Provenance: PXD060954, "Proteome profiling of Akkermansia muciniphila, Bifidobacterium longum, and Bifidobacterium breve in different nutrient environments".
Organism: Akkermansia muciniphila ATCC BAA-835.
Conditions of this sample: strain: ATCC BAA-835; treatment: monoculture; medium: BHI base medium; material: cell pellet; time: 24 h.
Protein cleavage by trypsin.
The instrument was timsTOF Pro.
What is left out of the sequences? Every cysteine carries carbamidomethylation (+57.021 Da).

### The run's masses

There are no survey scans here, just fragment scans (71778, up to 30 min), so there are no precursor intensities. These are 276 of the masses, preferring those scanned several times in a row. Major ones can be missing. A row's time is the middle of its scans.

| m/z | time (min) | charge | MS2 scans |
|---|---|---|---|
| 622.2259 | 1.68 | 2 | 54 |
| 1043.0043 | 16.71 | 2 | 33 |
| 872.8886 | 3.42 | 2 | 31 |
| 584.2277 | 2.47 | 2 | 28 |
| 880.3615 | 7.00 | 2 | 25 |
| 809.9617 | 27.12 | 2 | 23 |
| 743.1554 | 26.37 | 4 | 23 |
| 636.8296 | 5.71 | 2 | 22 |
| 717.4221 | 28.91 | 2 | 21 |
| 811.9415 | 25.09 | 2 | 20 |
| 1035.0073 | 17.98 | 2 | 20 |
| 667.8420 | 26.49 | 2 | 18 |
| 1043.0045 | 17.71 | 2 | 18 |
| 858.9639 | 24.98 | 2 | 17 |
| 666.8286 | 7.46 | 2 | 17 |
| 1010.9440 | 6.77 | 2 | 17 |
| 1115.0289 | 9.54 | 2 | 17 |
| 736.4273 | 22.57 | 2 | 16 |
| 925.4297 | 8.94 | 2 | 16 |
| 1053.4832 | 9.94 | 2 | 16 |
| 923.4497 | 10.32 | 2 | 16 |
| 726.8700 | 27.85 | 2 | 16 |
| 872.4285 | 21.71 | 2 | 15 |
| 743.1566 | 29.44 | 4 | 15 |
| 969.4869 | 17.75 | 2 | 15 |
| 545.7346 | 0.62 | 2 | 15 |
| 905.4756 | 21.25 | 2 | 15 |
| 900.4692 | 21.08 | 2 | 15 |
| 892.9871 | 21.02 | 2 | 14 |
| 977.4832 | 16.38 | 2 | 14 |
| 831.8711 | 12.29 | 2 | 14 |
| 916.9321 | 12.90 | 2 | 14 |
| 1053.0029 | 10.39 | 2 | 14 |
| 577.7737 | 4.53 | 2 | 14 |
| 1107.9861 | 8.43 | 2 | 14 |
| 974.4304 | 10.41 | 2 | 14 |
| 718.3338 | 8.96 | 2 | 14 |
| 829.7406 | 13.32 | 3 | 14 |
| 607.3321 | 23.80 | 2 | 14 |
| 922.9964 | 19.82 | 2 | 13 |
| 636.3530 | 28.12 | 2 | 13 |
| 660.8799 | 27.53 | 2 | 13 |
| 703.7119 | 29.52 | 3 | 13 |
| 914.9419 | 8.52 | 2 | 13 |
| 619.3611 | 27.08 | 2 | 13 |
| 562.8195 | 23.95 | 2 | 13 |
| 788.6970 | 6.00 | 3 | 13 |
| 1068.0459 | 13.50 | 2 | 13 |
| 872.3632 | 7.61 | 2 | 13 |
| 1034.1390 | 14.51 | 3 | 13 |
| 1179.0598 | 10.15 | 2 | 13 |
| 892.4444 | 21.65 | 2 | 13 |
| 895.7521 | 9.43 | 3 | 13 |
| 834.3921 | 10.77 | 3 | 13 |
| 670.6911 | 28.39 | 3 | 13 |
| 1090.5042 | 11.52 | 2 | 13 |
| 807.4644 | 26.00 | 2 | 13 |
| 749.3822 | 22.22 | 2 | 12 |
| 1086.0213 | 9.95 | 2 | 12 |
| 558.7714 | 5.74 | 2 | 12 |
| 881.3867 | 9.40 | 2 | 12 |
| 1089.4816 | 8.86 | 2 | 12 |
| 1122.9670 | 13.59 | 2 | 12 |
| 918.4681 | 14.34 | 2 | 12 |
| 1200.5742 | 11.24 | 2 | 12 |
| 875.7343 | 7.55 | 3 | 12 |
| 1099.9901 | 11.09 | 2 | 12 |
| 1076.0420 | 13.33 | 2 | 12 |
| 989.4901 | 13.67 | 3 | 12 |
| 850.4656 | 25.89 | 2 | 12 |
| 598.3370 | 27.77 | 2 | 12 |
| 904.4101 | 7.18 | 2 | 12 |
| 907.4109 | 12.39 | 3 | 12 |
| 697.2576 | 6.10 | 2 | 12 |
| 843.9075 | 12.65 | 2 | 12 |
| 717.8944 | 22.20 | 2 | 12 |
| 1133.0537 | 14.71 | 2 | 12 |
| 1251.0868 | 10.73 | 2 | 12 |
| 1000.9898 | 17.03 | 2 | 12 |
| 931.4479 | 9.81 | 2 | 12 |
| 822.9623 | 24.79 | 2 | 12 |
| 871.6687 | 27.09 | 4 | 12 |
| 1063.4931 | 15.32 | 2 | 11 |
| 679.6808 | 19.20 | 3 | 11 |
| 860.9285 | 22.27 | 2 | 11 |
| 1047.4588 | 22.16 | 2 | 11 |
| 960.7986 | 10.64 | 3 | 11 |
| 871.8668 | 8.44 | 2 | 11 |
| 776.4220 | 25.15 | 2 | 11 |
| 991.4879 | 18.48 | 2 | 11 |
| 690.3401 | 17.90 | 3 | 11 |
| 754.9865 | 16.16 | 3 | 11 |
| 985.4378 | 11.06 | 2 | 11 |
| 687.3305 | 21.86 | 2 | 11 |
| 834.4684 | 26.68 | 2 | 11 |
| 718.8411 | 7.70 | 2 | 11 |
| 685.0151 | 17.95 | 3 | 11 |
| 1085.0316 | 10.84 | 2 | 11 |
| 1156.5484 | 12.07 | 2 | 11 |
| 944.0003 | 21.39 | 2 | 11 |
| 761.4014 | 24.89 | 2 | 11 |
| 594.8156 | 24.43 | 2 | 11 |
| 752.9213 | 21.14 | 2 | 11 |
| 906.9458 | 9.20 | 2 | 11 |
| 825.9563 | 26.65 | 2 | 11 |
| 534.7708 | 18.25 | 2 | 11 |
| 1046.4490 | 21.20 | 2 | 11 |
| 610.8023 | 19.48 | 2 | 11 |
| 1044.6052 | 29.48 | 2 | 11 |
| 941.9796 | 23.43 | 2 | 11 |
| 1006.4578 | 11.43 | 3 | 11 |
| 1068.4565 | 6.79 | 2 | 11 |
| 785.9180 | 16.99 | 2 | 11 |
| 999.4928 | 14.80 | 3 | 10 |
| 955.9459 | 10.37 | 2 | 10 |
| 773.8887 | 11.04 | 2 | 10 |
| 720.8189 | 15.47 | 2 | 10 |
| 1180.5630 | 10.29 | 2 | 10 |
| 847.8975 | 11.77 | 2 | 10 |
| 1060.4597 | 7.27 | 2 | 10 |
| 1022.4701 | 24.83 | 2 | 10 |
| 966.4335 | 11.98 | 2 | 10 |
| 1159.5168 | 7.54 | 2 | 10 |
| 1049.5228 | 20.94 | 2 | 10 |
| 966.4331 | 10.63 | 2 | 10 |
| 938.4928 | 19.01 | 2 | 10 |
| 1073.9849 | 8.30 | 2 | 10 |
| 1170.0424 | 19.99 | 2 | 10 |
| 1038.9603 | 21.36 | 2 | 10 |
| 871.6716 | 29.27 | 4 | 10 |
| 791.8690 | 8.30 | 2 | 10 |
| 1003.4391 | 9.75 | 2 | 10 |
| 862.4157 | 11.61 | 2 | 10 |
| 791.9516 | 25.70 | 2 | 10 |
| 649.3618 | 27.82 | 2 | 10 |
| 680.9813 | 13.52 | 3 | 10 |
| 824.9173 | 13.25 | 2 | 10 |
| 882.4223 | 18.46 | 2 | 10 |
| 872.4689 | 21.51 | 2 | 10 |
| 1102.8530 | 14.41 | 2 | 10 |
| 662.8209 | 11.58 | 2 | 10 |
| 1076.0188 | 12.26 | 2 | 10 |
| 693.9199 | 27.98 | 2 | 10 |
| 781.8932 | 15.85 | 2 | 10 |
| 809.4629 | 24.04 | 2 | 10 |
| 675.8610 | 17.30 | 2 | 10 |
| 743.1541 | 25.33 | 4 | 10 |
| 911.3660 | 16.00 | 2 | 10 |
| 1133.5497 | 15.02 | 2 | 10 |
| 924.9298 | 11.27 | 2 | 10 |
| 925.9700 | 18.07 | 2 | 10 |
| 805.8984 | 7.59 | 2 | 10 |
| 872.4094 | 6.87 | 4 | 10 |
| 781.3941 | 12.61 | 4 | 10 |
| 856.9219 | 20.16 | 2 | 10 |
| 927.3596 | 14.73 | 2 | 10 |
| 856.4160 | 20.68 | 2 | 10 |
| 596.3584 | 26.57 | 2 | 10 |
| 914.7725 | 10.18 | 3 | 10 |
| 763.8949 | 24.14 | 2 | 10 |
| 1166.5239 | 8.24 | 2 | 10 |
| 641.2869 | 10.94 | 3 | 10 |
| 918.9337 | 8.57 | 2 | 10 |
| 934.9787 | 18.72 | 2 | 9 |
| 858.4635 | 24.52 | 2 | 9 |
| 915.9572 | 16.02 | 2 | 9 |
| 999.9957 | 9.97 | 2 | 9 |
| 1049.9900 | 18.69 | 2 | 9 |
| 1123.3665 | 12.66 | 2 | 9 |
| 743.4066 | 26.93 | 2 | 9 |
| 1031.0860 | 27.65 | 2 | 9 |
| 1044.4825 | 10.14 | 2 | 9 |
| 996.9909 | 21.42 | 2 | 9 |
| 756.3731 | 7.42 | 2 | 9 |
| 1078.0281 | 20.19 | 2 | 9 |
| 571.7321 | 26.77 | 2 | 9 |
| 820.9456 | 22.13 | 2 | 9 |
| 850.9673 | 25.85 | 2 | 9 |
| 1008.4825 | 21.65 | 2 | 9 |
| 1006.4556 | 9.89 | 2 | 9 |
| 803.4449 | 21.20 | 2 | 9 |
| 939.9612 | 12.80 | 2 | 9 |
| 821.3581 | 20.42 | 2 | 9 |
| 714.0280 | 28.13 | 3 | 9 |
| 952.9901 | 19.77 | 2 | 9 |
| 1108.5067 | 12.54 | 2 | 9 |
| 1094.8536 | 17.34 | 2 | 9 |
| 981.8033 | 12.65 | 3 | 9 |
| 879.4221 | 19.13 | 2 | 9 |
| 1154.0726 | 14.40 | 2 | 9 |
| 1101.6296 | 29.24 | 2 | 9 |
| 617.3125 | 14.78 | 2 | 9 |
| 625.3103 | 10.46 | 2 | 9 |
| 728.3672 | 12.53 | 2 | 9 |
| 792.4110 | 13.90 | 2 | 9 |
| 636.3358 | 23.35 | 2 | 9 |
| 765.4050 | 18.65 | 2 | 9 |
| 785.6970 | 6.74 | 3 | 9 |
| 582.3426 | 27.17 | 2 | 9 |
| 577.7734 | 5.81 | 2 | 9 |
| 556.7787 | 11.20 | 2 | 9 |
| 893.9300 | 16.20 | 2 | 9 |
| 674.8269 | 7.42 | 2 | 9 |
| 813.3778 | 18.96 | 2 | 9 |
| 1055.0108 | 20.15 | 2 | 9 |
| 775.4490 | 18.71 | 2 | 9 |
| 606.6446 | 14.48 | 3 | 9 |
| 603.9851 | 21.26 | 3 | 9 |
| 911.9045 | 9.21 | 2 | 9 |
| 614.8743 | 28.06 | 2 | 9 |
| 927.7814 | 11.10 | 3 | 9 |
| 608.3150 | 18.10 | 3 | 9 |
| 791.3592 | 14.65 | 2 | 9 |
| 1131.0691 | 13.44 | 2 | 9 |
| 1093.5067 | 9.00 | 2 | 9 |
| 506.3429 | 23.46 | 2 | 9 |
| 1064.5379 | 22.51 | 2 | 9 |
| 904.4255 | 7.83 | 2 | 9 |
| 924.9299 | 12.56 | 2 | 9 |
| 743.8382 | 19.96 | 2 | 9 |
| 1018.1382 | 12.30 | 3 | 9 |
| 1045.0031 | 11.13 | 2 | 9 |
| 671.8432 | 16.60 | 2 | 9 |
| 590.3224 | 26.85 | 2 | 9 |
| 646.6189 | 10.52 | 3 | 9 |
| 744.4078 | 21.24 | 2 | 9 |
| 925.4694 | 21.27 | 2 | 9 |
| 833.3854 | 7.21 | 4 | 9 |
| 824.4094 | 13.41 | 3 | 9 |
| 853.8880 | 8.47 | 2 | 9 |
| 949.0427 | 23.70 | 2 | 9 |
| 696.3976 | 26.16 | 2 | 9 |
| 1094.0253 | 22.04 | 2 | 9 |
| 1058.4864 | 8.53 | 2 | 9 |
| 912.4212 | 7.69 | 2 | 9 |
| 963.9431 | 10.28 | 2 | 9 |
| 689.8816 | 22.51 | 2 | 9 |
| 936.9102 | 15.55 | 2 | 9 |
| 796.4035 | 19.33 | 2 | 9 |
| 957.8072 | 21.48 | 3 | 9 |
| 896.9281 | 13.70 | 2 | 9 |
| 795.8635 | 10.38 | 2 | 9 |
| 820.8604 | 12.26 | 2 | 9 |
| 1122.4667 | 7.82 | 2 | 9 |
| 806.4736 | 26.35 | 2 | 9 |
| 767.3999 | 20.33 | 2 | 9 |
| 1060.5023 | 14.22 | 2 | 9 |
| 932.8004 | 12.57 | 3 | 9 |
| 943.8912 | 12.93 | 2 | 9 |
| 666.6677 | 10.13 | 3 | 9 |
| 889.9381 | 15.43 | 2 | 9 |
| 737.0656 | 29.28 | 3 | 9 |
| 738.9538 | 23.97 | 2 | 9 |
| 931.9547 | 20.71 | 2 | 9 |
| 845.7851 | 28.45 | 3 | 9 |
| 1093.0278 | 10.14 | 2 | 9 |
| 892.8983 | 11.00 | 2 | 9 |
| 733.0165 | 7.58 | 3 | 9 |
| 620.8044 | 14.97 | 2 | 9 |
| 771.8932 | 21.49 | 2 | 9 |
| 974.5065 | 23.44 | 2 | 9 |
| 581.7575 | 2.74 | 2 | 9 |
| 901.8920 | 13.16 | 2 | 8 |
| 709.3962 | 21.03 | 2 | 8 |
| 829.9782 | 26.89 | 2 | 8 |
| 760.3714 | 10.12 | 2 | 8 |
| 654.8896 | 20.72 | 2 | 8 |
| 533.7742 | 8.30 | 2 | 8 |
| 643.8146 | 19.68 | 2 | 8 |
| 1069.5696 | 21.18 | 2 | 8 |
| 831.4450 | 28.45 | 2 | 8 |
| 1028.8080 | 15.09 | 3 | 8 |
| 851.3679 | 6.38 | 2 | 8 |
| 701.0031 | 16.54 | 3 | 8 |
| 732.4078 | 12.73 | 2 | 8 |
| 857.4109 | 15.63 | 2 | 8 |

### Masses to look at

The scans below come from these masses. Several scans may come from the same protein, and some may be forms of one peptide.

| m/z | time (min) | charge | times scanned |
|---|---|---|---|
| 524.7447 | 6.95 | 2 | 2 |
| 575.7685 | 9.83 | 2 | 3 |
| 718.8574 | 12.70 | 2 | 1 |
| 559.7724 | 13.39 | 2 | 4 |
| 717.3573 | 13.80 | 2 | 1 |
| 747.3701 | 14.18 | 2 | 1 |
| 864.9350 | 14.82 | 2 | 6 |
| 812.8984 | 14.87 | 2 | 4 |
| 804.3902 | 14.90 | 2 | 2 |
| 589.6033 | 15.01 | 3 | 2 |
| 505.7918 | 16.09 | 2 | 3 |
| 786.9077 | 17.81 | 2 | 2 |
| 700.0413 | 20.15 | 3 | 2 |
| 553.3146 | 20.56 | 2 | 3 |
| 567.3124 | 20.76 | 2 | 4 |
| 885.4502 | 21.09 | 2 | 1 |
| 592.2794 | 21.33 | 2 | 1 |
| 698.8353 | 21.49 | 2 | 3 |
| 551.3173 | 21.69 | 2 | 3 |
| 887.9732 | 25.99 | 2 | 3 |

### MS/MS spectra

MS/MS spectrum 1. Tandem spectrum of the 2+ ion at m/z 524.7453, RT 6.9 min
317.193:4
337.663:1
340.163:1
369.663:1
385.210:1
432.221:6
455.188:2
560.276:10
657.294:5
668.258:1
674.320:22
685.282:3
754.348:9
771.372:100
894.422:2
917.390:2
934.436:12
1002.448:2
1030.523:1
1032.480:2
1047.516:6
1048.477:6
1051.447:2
Peptide candidates:
  GGYPNQDAAR (confidence 0.99)
Ions assigned:
771.372  y7
674.320  y6
934.436  y8
560.276  y5
754.348  y7-NH3
432.221  y4
1048.477  p
657.294  y6-NH3
317.193  y3
455.188  internal-PNQD
337.663  y6++
340.163  internal-PNQ

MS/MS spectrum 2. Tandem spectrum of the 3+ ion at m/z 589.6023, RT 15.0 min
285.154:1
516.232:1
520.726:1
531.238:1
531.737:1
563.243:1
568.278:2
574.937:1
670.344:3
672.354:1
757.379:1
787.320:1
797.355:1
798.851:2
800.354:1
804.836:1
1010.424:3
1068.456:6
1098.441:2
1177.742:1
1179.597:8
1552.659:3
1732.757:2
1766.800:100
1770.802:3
Peptide candidates:
  GINYVDPVNSPETPAR with a calcium ion in place of two protons (+37.947 Da); the site is not settled (confidence 0.40)
Ions assigned:
1766.800  p
670.344  y6
1010.424  b9
798.851  y14++
285.154  b3
757.379  y7

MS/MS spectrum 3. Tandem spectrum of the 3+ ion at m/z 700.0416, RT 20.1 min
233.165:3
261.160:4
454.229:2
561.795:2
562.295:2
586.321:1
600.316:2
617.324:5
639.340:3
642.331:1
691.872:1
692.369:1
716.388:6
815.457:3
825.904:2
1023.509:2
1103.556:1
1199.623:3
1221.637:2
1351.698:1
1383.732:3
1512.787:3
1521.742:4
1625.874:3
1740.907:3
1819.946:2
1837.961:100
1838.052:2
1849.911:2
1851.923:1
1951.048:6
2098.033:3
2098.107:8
Peptide candidates:
  FLPDLQGKPSEAVVEELAR (confidence 0.99)
Ions assigned:
1837.961  y17
2098.107  p
716.388  y6
1951.048  y18
617.324  y5
261.160  b2
233.165  a2
639.340  internal-PDLQGK
1625.874  y15
815.457  y7
1740.907  y16
1199.623  y11
1512.787  y14
600.316  y11++
1819.946  y17-H2O
454.229  internal-PDLQ
642.331  b12++
692.369  b13++ isotope
586.321  b5
691.872  b13++

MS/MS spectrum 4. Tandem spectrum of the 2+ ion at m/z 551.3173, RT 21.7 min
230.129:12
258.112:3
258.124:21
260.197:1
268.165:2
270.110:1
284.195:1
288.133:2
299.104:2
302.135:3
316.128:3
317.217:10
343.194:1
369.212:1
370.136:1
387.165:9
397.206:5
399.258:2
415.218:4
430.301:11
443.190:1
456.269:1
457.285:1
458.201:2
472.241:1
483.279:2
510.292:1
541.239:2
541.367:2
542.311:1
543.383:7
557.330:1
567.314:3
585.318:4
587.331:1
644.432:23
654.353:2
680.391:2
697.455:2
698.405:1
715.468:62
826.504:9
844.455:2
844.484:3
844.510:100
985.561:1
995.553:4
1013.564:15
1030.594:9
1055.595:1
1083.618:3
Peptide candidates:
  AWEATLLGLK (confidence 0.99)
Ions assigned:
844.510  y8
715.468  y7
644.432  y6
258.124  b2
1013.564  y9-NH3
230.129  a2
430.301  y4
317.217  y3
1030.594  y9
826.504  y8-H2O
387.165  b3
543.383  y5
415.218  internal-EATL
316.128  internal-WE
302.135  internal-EAT
697.455  y7-H2O
541.239  b5-H2O
399.258  internal-ATLL
458.201  b4
288.133  internal-WE-CO
542.311  p-H2O++
260.197  y2
284.195  internal-LLG

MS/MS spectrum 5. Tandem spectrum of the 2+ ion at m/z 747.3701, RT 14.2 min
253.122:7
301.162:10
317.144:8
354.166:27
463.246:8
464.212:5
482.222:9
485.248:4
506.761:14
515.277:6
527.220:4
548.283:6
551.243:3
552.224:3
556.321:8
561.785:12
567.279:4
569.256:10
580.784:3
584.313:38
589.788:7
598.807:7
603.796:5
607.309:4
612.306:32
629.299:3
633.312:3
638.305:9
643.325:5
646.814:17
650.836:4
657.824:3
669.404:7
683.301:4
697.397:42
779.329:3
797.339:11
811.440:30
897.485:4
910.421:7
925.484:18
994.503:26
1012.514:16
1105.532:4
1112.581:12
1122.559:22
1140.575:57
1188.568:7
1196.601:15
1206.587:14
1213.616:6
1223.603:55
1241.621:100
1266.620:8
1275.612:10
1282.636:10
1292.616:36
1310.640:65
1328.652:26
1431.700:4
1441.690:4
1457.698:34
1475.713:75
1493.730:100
Peptide candidates:
  SGRPSVLNNSQTSF (confidence 0.99)
Ions assigned:
1493.730  p
1241.621  b12
1310.640  b13-H2O
1140.575  b11
1223.603  b12-H2O
697.397  b7
584.313  b6
612.306  b12-H2O++
811.440  b8
354.166  y3
1328.652  b13
994.503  b10-H2O
1122.559  b11-H2O
925.484  b9
1012.514  b10
506.761  b10++
561.785  b11-H2O++
1112.581  a11
797.339  y7
301.162  b3
569.256  y5
482.222  y4
463.246  b9++
556.321  a6
317.144  internal-SQT
910.421  y8
253.122  y2
669.404  a7
464.212  y4-H2O
683.301  y6
897.485  a9
485.248  b5
779.329  y7-H2O
552.224  y5-NH3
551.243  y5-H2O

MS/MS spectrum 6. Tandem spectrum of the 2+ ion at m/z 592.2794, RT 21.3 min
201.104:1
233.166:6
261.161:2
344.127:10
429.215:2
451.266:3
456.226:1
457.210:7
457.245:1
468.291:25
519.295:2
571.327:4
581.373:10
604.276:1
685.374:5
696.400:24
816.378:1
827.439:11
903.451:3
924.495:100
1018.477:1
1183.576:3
Peptide candidates:
  RGPFLNMSDF (confidence 0.85)
Ions assigned:
685.374  b6
571.327  b5
903.451  b8
1018.477  b9

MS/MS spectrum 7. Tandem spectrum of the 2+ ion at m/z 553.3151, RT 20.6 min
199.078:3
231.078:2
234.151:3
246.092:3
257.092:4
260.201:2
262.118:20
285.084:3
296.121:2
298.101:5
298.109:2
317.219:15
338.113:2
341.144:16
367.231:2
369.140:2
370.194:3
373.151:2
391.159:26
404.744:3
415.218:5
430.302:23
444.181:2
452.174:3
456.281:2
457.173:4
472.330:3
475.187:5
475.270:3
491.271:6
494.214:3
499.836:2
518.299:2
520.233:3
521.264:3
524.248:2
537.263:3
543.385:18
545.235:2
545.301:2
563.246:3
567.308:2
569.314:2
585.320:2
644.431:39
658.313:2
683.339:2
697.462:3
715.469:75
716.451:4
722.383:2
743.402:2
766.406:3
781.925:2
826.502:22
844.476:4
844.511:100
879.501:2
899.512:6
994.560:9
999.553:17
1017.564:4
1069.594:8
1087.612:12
Compared with scan 4, this peptide measures about 4.00 Da heavier. The peaks in common include that scan's y3, y4, y5, y6, y7 and y8. Moved by the same mass: that scan's b2 to 262.118, b3 to 391.159.
Peptide candidates:
  AW[Trp->Kynurenin]EATLLGLK (confidence 0.90)
Ions assigned:
844.511  y8
715.469  y7
644.431  y6
391.159  b3
430.302  y4
826.502  y8-H2O
262.118  b2
543.385  y5
317.219  y3
415.218  internal-EATL
1017.564  y9-NH3
697.462  y7-H2O
563.246  b5
545.235  b5-H2O
658.313  b6-H2O
373.151  b3-H2O

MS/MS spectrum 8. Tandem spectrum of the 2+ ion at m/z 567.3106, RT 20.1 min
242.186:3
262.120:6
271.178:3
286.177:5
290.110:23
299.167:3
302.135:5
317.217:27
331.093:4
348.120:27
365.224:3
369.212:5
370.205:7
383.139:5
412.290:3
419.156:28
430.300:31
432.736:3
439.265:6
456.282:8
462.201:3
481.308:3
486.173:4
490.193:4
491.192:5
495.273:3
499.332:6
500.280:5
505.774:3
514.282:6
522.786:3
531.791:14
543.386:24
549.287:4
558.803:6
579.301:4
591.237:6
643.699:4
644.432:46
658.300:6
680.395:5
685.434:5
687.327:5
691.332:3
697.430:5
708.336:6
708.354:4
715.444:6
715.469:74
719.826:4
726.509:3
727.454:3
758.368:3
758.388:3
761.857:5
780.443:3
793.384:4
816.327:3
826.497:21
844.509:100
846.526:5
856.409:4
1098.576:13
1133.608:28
Against scan 4, this peptide measures about 31.99 Da heavier. Shared peaks include scan 4's y3, y4, y5, y6, y7 and y8. Moved by the same mass: scan 4's b2 to 290.110, b3 to 419.156, b4 to 490.193.
Peptide candidates:
  AW[Dioxidation]EATLLGLK (confidence 0.90)
Ions assigned:
844.509  y8
715.469  y7
644.432  y6
430.300  y4
419.156  b3
348.120  internal-W[Dioxidation]E
317.217  y3
543.386  y5
290.110  b2
826.497  y8-H2O
531.791  y9++
262.120  a2
558.803  p-NH3++
591.237  b5
302.135  internal-EAT
286.177  internal-ATL
856.409  b8-H2O
490.193  b4
522.786  y9-H2O++
242.186  y2-H2O
412.290  y4-H2O

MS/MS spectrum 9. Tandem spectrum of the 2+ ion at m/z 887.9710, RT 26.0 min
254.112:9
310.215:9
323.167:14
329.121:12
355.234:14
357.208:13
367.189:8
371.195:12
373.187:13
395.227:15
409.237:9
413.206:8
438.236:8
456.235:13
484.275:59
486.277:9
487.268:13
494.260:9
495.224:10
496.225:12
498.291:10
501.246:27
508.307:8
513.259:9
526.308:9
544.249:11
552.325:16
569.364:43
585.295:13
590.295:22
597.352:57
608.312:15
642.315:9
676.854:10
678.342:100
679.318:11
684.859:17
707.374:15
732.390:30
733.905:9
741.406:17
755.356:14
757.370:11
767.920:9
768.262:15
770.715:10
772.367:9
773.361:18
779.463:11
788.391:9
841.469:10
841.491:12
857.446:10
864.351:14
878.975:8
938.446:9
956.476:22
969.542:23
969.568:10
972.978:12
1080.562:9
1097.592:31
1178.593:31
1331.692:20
Peptide candidates:
  IVAAELPFQQPSSLAGF (confidence 0.90)
Ions assigned:
678.342  y7
484.275  b5
597.352  b6
569.364  a6
1097.592  b10
1178.593  y11
501.246  internal-PFQQ
969.542  b9
355.234  b4
373.187  internal-PFQ
841.491  b8
494.260  y5
1080.562  b10-NH3
788.391  y8-H2O
878.975  p-H2O++

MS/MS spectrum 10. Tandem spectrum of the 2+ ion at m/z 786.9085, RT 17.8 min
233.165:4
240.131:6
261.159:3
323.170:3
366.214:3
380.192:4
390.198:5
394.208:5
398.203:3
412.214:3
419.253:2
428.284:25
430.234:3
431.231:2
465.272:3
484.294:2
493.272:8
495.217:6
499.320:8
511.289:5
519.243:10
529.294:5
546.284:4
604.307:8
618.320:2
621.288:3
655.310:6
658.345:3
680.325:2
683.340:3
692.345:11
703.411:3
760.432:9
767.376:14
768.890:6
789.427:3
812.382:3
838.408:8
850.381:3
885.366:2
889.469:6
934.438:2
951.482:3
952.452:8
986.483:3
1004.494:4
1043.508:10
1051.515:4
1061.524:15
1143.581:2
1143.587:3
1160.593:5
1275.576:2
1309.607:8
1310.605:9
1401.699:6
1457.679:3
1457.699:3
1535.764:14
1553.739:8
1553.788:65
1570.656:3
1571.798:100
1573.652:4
Peptide candidates: not identified

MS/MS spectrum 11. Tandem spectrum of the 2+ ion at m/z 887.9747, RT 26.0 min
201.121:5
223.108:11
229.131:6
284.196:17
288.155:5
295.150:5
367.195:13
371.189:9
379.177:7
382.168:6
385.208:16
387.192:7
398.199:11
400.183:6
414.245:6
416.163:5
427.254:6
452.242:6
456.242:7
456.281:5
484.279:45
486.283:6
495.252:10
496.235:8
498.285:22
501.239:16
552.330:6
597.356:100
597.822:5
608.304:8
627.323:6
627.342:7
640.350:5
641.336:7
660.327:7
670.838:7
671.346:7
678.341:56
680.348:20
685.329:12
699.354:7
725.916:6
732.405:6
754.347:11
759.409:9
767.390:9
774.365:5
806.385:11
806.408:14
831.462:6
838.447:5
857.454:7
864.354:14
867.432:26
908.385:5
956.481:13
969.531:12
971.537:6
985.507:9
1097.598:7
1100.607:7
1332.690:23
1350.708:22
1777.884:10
Same precursor as scan 9 and at about the same time. The peaks in common include scan 9's b5, b6, b9, b10 and y7.
Peptide candidates:
  IVAAELPFQQPSSLAGF (confidence 0.85)
Ions assigned:
597.356  b6
678.341  y7
484.279  b5
1350.708  b13-H2O
284.196  b3
385.208  internal-AAEL
806.408  y8
685.329  internal-PFQQPS
969.531  b9
223.108  y2
371.189  internal-VAAE
1097.598  b10
456.242  internal-PSSLA
660.327  y7-H2O
400.183  internal-QPSS
288.155  internal-SSL
456.281  a5

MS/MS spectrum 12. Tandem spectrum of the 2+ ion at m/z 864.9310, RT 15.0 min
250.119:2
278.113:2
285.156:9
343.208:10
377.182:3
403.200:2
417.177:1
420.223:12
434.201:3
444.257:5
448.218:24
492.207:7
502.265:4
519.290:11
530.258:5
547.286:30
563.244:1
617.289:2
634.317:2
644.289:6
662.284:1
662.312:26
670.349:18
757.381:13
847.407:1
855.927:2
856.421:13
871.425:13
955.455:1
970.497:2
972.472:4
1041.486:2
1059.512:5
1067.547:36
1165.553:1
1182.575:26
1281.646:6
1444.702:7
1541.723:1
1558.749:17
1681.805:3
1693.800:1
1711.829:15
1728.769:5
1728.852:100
Peptide candidates:
  GINYVDPVNSPETPAR (confidence 0.99)
Ions assigned:
1728.852  p
1067.547  y10
547.286  b5
1182.575  y11
662.312  b6
448.218  b4
670.349  y6
1558.749  y14
871.425  y8
856.421  p-NH3++
757.381  y7
420.223  a4
519.290  a5
343.208  y3
285.156  b3
492.207  internal-NYVD
1444.702  y13
1281.646  y12
530.258  b5-NH3
1059.512  b10
444.257  y4
972.472  b9
377.182  internal-NYV
278.113  internal-NY
634.317  a6
970.497  y9
250.119  internal-NY-CO
855.927  p-H2O++
1541.723  y14-NH3
955.455  b9-NH3
1165.553  y11-NH3

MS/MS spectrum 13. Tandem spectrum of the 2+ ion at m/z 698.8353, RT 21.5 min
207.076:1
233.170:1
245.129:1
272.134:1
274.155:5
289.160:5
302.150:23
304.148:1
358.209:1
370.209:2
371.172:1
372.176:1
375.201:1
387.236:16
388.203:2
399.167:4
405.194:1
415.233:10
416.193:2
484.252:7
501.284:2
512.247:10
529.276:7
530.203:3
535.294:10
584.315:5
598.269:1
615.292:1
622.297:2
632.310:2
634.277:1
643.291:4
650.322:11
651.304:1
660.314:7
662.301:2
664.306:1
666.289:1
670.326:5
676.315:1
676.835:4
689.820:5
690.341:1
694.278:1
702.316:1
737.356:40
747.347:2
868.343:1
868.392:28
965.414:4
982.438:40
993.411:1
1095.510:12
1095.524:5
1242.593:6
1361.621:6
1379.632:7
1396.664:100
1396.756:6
Peptide candidates:
  GPFLNMSDFVNR (confidence 0.99)
Ions assigned:
1396.664  p
737.356  y6
982.438  y8
868.392  y7
302.150  b3
387.236  a4
650.322  y5
415.233  b4
512.247  b5-NH3
535.294  y4
529.276  b5
660.314  b6
1242.593  y10
670.326  y11++
289.160  y2
274.155  a3
1095.524  y9
965.414  y8-NH3
643.291  b6-NH3
632.310  y5-H2O
501.284  a5
747.347  b7
245.129  internal-PF
358.209  internal-PFL
375.201  internal-FLN
272.134  y2-NH3

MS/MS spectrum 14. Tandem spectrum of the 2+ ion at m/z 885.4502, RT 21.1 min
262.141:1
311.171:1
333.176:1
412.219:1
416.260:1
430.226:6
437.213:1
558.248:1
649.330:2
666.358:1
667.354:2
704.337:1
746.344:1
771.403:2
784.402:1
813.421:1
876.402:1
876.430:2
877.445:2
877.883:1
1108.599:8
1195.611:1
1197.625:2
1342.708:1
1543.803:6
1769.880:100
Peptide candidates:
  PGVGIGNAFADPMLPADK (confidence 0.90)
Ions assigned:
1769.880  p
430.226  y4
771.403  y7
876.430  p-H2O++
649.330  b8-NH3
311.171  b4
333.176  y3
412.219  y4-H2O
262.141  y2
666.358  b8
813.421  b9

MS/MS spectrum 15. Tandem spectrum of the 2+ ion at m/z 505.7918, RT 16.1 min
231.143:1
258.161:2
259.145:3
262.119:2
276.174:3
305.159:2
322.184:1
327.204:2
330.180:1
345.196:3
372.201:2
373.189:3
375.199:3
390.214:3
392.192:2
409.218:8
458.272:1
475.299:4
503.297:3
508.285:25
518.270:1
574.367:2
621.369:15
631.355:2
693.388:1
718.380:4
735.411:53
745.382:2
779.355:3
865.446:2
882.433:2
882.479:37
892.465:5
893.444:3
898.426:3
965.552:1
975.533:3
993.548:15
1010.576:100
Peptide candidates:
  KFNIVSFR (confidence 0.99)
Ions assigned:
1010.576  p
735.411  y6
882.479  y7
508.285  y4
621.369  y5
409.218  y3
718.380  y6-NH3
475.299  a4
503.297  b4
259.145  b2-NH3
390.214  b3
373.189  b3-NH3
375.199  internal-FNI
276.174  b2
258.161  b2-H2O
392.192  y3-NH3
372.201  b3-H2O
865.446  y7-NH3
305.159  y2-NH3
262.119  internal-FN
322.184  y2

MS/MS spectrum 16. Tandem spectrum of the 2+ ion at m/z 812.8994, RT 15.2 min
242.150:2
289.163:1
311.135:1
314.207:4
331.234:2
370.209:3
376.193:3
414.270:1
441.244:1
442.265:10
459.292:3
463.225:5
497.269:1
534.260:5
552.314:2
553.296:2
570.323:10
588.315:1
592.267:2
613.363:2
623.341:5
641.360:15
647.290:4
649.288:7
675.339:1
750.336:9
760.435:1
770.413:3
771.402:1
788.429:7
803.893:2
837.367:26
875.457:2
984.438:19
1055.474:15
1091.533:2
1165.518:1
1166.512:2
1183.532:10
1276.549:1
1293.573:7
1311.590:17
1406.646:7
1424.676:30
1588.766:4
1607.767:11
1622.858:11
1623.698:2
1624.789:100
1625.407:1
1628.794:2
Peptide candidates:
  TVLQQAFSTDASSNR (confidence 0.99)
Ions assigned:
1624.789  p
1424.676  y13
837.367  y8
984.438  y9
1311.590  y12
641.360  b6
1055.474  y10
570.323  b5
1183.532  y11
442.265  b4
750.336  y7
649.288  y6
1293.573  y12-H2O
788.429  b7
463.225  y4
534.260  y5
314.207  b3
647.290  y12-H2O++
376.193  y3
770.413  b7-H2O
370.209  internal-LQQ
875.457  b8
552.314  b5-H2O
1166.512  y11-NH3
613.363  a6
803.893  p-H2O++
242.150  internal-LQ
1091.533  b10
592.267  y11++
553.296  b5-NH3
441.244  internal-LQQA
1165.518  y11-H2O
760.435  a7
414.270  a4
771.402  b7-NH3
289.163  y2

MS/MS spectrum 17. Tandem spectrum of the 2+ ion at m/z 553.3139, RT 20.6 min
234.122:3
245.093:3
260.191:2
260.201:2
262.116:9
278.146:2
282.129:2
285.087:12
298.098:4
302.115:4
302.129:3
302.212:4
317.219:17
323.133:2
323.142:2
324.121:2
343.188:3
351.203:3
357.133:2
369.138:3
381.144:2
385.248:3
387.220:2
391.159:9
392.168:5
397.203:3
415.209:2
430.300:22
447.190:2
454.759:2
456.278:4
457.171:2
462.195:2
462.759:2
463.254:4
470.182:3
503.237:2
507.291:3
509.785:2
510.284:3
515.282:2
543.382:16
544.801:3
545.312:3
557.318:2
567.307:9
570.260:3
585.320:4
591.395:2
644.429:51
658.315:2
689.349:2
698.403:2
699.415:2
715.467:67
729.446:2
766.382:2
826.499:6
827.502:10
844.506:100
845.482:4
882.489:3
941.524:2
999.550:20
Same precursor as scan 7 and at about the same time. Recurring here: that scan's b2, b3, y3, y4, y5, y6, y7 and y8.
Peptide candidates:
  AW[Trp->Kynurenin]EATLLGLK (confidence 0.90)
Ions assigned:
844.506  y8
715.467  y7
644.429  y6
430.300  y4
317.219  y3
543.382  y5
262.116  b2
391.159  b3
826.499  y8-H2O
544.801  p-NH3++
234.122  a2
658.315  b6-H2O
260.191  y2
462.195  b4

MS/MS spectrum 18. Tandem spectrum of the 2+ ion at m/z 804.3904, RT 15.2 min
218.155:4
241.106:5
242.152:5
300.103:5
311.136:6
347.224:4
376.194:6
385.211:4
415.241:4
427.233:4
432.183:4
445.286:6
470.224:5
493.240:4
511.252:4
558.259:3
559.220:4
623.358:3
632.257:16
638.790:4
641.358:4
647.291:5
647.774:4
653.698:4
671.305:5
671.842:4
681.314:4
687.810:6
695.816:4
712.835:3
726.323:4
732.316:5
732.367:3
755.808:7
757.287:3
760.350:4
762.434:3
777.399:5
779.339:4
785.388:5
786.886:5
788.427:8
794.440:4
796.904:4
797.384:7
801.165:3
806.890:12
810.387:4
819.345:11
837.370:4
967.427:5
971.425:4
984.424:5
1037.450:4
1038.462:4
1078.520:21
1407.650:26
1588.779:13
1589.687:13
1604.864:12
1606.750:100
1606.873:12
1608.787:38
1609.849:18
Peptide candidates: unknown

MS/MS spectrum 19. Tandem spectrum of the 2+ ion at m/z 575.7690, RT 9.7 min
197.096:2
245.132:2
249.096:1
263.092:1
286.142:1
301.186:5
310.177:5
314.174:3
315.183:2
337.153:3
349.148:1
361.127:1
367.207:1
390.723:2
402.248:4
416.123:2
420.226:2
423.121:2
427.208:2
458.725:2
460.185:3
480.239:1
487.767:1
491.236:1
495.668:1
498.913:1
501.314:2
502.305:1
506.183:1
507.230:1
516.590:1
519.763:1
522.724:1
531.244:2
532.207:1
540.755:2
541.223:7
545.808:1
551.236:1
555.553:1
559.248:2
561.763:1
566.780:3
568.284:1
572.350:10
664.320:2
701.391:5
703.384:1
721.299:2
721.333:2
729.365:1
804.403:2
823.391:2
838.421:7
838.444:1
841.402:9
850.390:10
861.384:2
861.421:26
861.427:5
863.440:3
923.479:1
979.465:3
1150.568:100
Peptide candidates:
  AW[Dioxidation]CEAVVQR (confidence 0.40)
Ions assigned:
572.350  y5
701.391  y6
861.427  y7
402.248  y3
501.314  y4
531.244  y8-H2O++

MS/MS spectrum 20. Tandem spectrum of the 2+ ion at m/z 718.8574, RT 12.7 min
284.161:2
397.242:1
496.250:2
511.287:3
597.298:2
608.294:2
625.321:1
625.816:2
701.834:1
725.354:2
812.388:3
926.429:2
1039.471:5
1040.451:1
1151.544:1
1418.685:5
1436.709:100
Peptide candidates:
  PSVLNNSQTSFSR (confidence 0.90)
Ions assigned:
1436.709  p
511.287  b5
812.388  y7
926.429  y8
284.161  b3
597.298  y5
725.354  y6
496.250  y4
397.242  b4
625.321  b6

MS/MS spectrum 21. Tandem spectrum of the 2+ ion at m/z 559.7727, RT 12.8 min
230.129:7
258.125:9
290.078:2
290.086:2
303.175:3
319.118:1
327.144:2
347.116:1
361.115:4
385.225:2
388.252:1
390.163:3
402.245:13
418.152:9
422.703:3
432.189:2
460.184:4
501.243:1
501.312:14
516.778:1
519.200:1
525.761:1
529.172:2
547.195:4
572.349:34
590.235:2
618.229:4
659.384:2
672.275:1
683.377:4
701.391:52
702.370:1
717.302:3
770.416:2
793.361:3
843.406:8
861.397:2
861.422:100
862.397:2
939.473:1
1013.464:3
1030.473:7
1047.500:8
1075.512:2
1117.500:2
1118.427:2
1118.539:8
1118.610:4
Peptide candidates:
  AWCEAVVQR (confidence 0.99)
Ions assigned:
861.422  y7
701.391  y6
572.349  y5
501.312  y4
402.245  y3
258.125  b2
418.152  b3
1047.500  y8
1118.539  p
843.406  y7-H2O
1030.473  y8-NH3
230.129  a2
460.184  internal-CEAV
547.195  b4
618.229  b5
683.377  y6-H2O
361.115  internal-CEA
717.302  b6
422.703  y7-NH3++
303.175  y2
290.078  internal-CE
590.235  a5
519.200  a4
319.118  internal-WC-CO
347.116  internal-WC

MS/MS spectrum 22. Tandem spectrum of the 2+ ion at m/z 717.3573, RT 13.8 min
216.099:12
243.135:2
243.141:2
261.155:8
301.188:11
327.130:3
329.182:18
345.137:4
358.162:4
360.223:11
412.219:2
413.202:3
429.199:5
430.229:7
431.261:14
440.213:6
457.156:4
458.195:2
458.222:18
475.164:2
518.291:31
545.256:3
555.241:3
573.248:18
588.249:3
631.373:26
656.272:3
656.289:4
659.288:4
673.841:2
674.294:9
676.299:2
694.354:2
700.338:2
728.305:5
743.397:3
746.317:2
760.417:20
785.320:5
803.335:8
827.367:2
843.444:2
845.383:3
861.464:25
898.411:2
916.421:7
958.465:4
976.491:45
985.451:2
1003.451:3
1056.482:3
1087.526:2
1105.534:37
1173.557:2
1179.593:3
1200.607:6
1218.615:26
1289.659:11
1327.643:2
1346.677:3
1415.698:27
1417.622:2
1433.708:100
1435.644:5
Peptide candidates:
  SGALEDTELSAVNK (confidence 0.99)
Ions assigned:
1433.708  p
976.491  y9
1105.534  y10
518.291  y5
1218.615  y11
631.373  y6
861.464  y8
760.417  y7
458.222  b5
329.182  b4
573.248  b6
431.261  y4
216.099  b3
360.223  y3
301.188  a4
1289.659  y12
674.294  b7
261.155  y2
803.335  b8
916.421  b9
430.229  a5
1200.607  y11-H2O
440.213  b5-H2O
429.199  internal-ALED
358.162  internal-LED
656.289  b7-H2O
1346.677  y13
1003.451  b10
545.256  a6
555.241  b6-H2O
743.397  y7-NH3
1056.482  b11-H2O
1087.526  y10-H2O
985.451  b10-H2O
243.135  internal-LE
898.411  b9-H2O
475.164  internal-EDTE
1173.557  b12
673.841  y13++

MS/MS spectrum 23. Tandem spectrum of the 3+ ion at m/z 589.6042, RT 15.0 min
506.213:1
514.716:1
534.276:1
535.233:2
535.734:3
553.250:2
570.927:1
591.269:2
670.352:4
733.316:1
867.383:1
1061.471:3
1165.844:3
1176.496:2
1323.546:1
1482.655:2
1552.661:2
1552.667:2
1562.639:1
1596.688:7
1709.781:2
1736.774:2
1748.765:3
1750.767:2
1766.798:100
Peptide candidates:
  GINYVDPVNSPETPAR + a calcium ion in place of two protons (+37.947 Da) (site open) (confidence 0.40)
Ions assigned:
1766.798  p
1596.688  y14
670.352  y6
1709.781  y15
1176.496  b11-H2O
1482.655  y13
534.276  y10++
1323.546  b12
733.316  y13-NH3++

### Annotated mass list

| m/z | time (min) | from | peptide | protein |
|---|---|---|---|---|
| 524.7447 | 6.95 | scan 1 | GGYPNQDAAR | Verru_Chthon cassette protein A (B2ULX2) |
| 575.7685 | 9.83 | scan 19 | AW[Dioxidation]CEAVVQR (only a guess) | Verru_Chthon cassette protein A (B2ULX2), if the peptide is right |
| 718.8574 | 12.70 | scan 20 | PSVLNNSQTSFSR | Verru_Chthon cassette protein A (B2ULX2) |
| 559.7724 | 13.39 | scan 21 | AWCEAVVQR | Verru_Chthon cassette protein A (B2ULX2) |
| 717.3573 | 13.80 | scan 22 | SGALEDTELSAVNK | Verru_Chthon cassette protein A (B2ULX2) |
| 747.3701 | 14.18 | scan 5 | SGRPSVLNNSQTSF | Verru_Chthon cassette protein A (B2ULX2) |
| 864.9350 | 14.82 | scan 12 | GINYVDPVNSPETPAR | Verru_Chthon cassette protein A (B2ULX2) |
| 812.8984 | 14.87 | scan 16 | TVLQQAFSTDASSNR | Verru_Chthon cassette protein A (B2ULX2) |
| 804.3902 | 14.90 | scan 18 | no label | - |
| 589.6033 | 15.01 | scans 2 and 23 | GINYVDPVNSPETPAR with a calcium ion in place of two protons (+37.947 Da); the site is not settled (only a guess) | Verru_Chthon cassette protein A (B2ULX2), if the peptide is right |
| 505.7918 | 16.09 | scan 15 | KFNIVSFR | Verru_Chthon cassette protein A (B2ULX2) |
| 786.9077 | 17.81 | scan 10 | no label | - |
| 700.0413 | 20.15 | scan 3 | FLPDLQGKPSEAVVEELAR | Verru_Chthon cassette protein A (B2ULX2) |
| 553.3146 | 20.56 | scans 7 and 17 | AW[Trp->Kynurenin]EATLLGLK | Verru_Chthon cassette protein A (B2ULX2) |
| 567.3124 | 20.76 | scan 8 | AW[Dioxidation]EATLLGLK | Verru_Chthon cassette protein A (B2ULX2) |
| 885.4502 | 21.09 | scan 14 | PGVGIGNAFADPMLPADK | Verru_Chthon cassette protein A (B2ULX2) |
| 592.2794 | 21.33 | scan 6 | RGPFLNMSDF | Verru_Chthon cassette protein A (B2ULX2) |
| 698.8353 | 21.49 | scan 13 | GPFLNMSDFVNR | Verru_Chthon cassette protein A (B2ULX2) |
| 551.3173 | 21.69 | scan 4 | AWEATLLGLK | Verru_Chthon cassette protein A (B2ULX2) |
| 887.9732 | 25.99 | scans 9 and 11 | IVAAELPFQQPSSLAGF | Verru_Chthon cassette protein A (B2ULX2) |

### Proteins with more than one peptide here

- Scans 1, 3, 4, 5, 6, 7, 8, 9, 11, 12, 13, 14, 15, 16, 17, 20, 21 and 22: 14 peptides of Verru_Chthon cassette protein A (Amuc_0172, B2ULX2). These scans cover residues 856-872, 901-918, 971-985, 994-1012, 1039-1048, 1057-1072, 1128-1140, 1178-1187, 1237-1261, 1267-1280 and 1285-1292 of its 1299 residues. Scans 2, 19 and 23 may belong here too.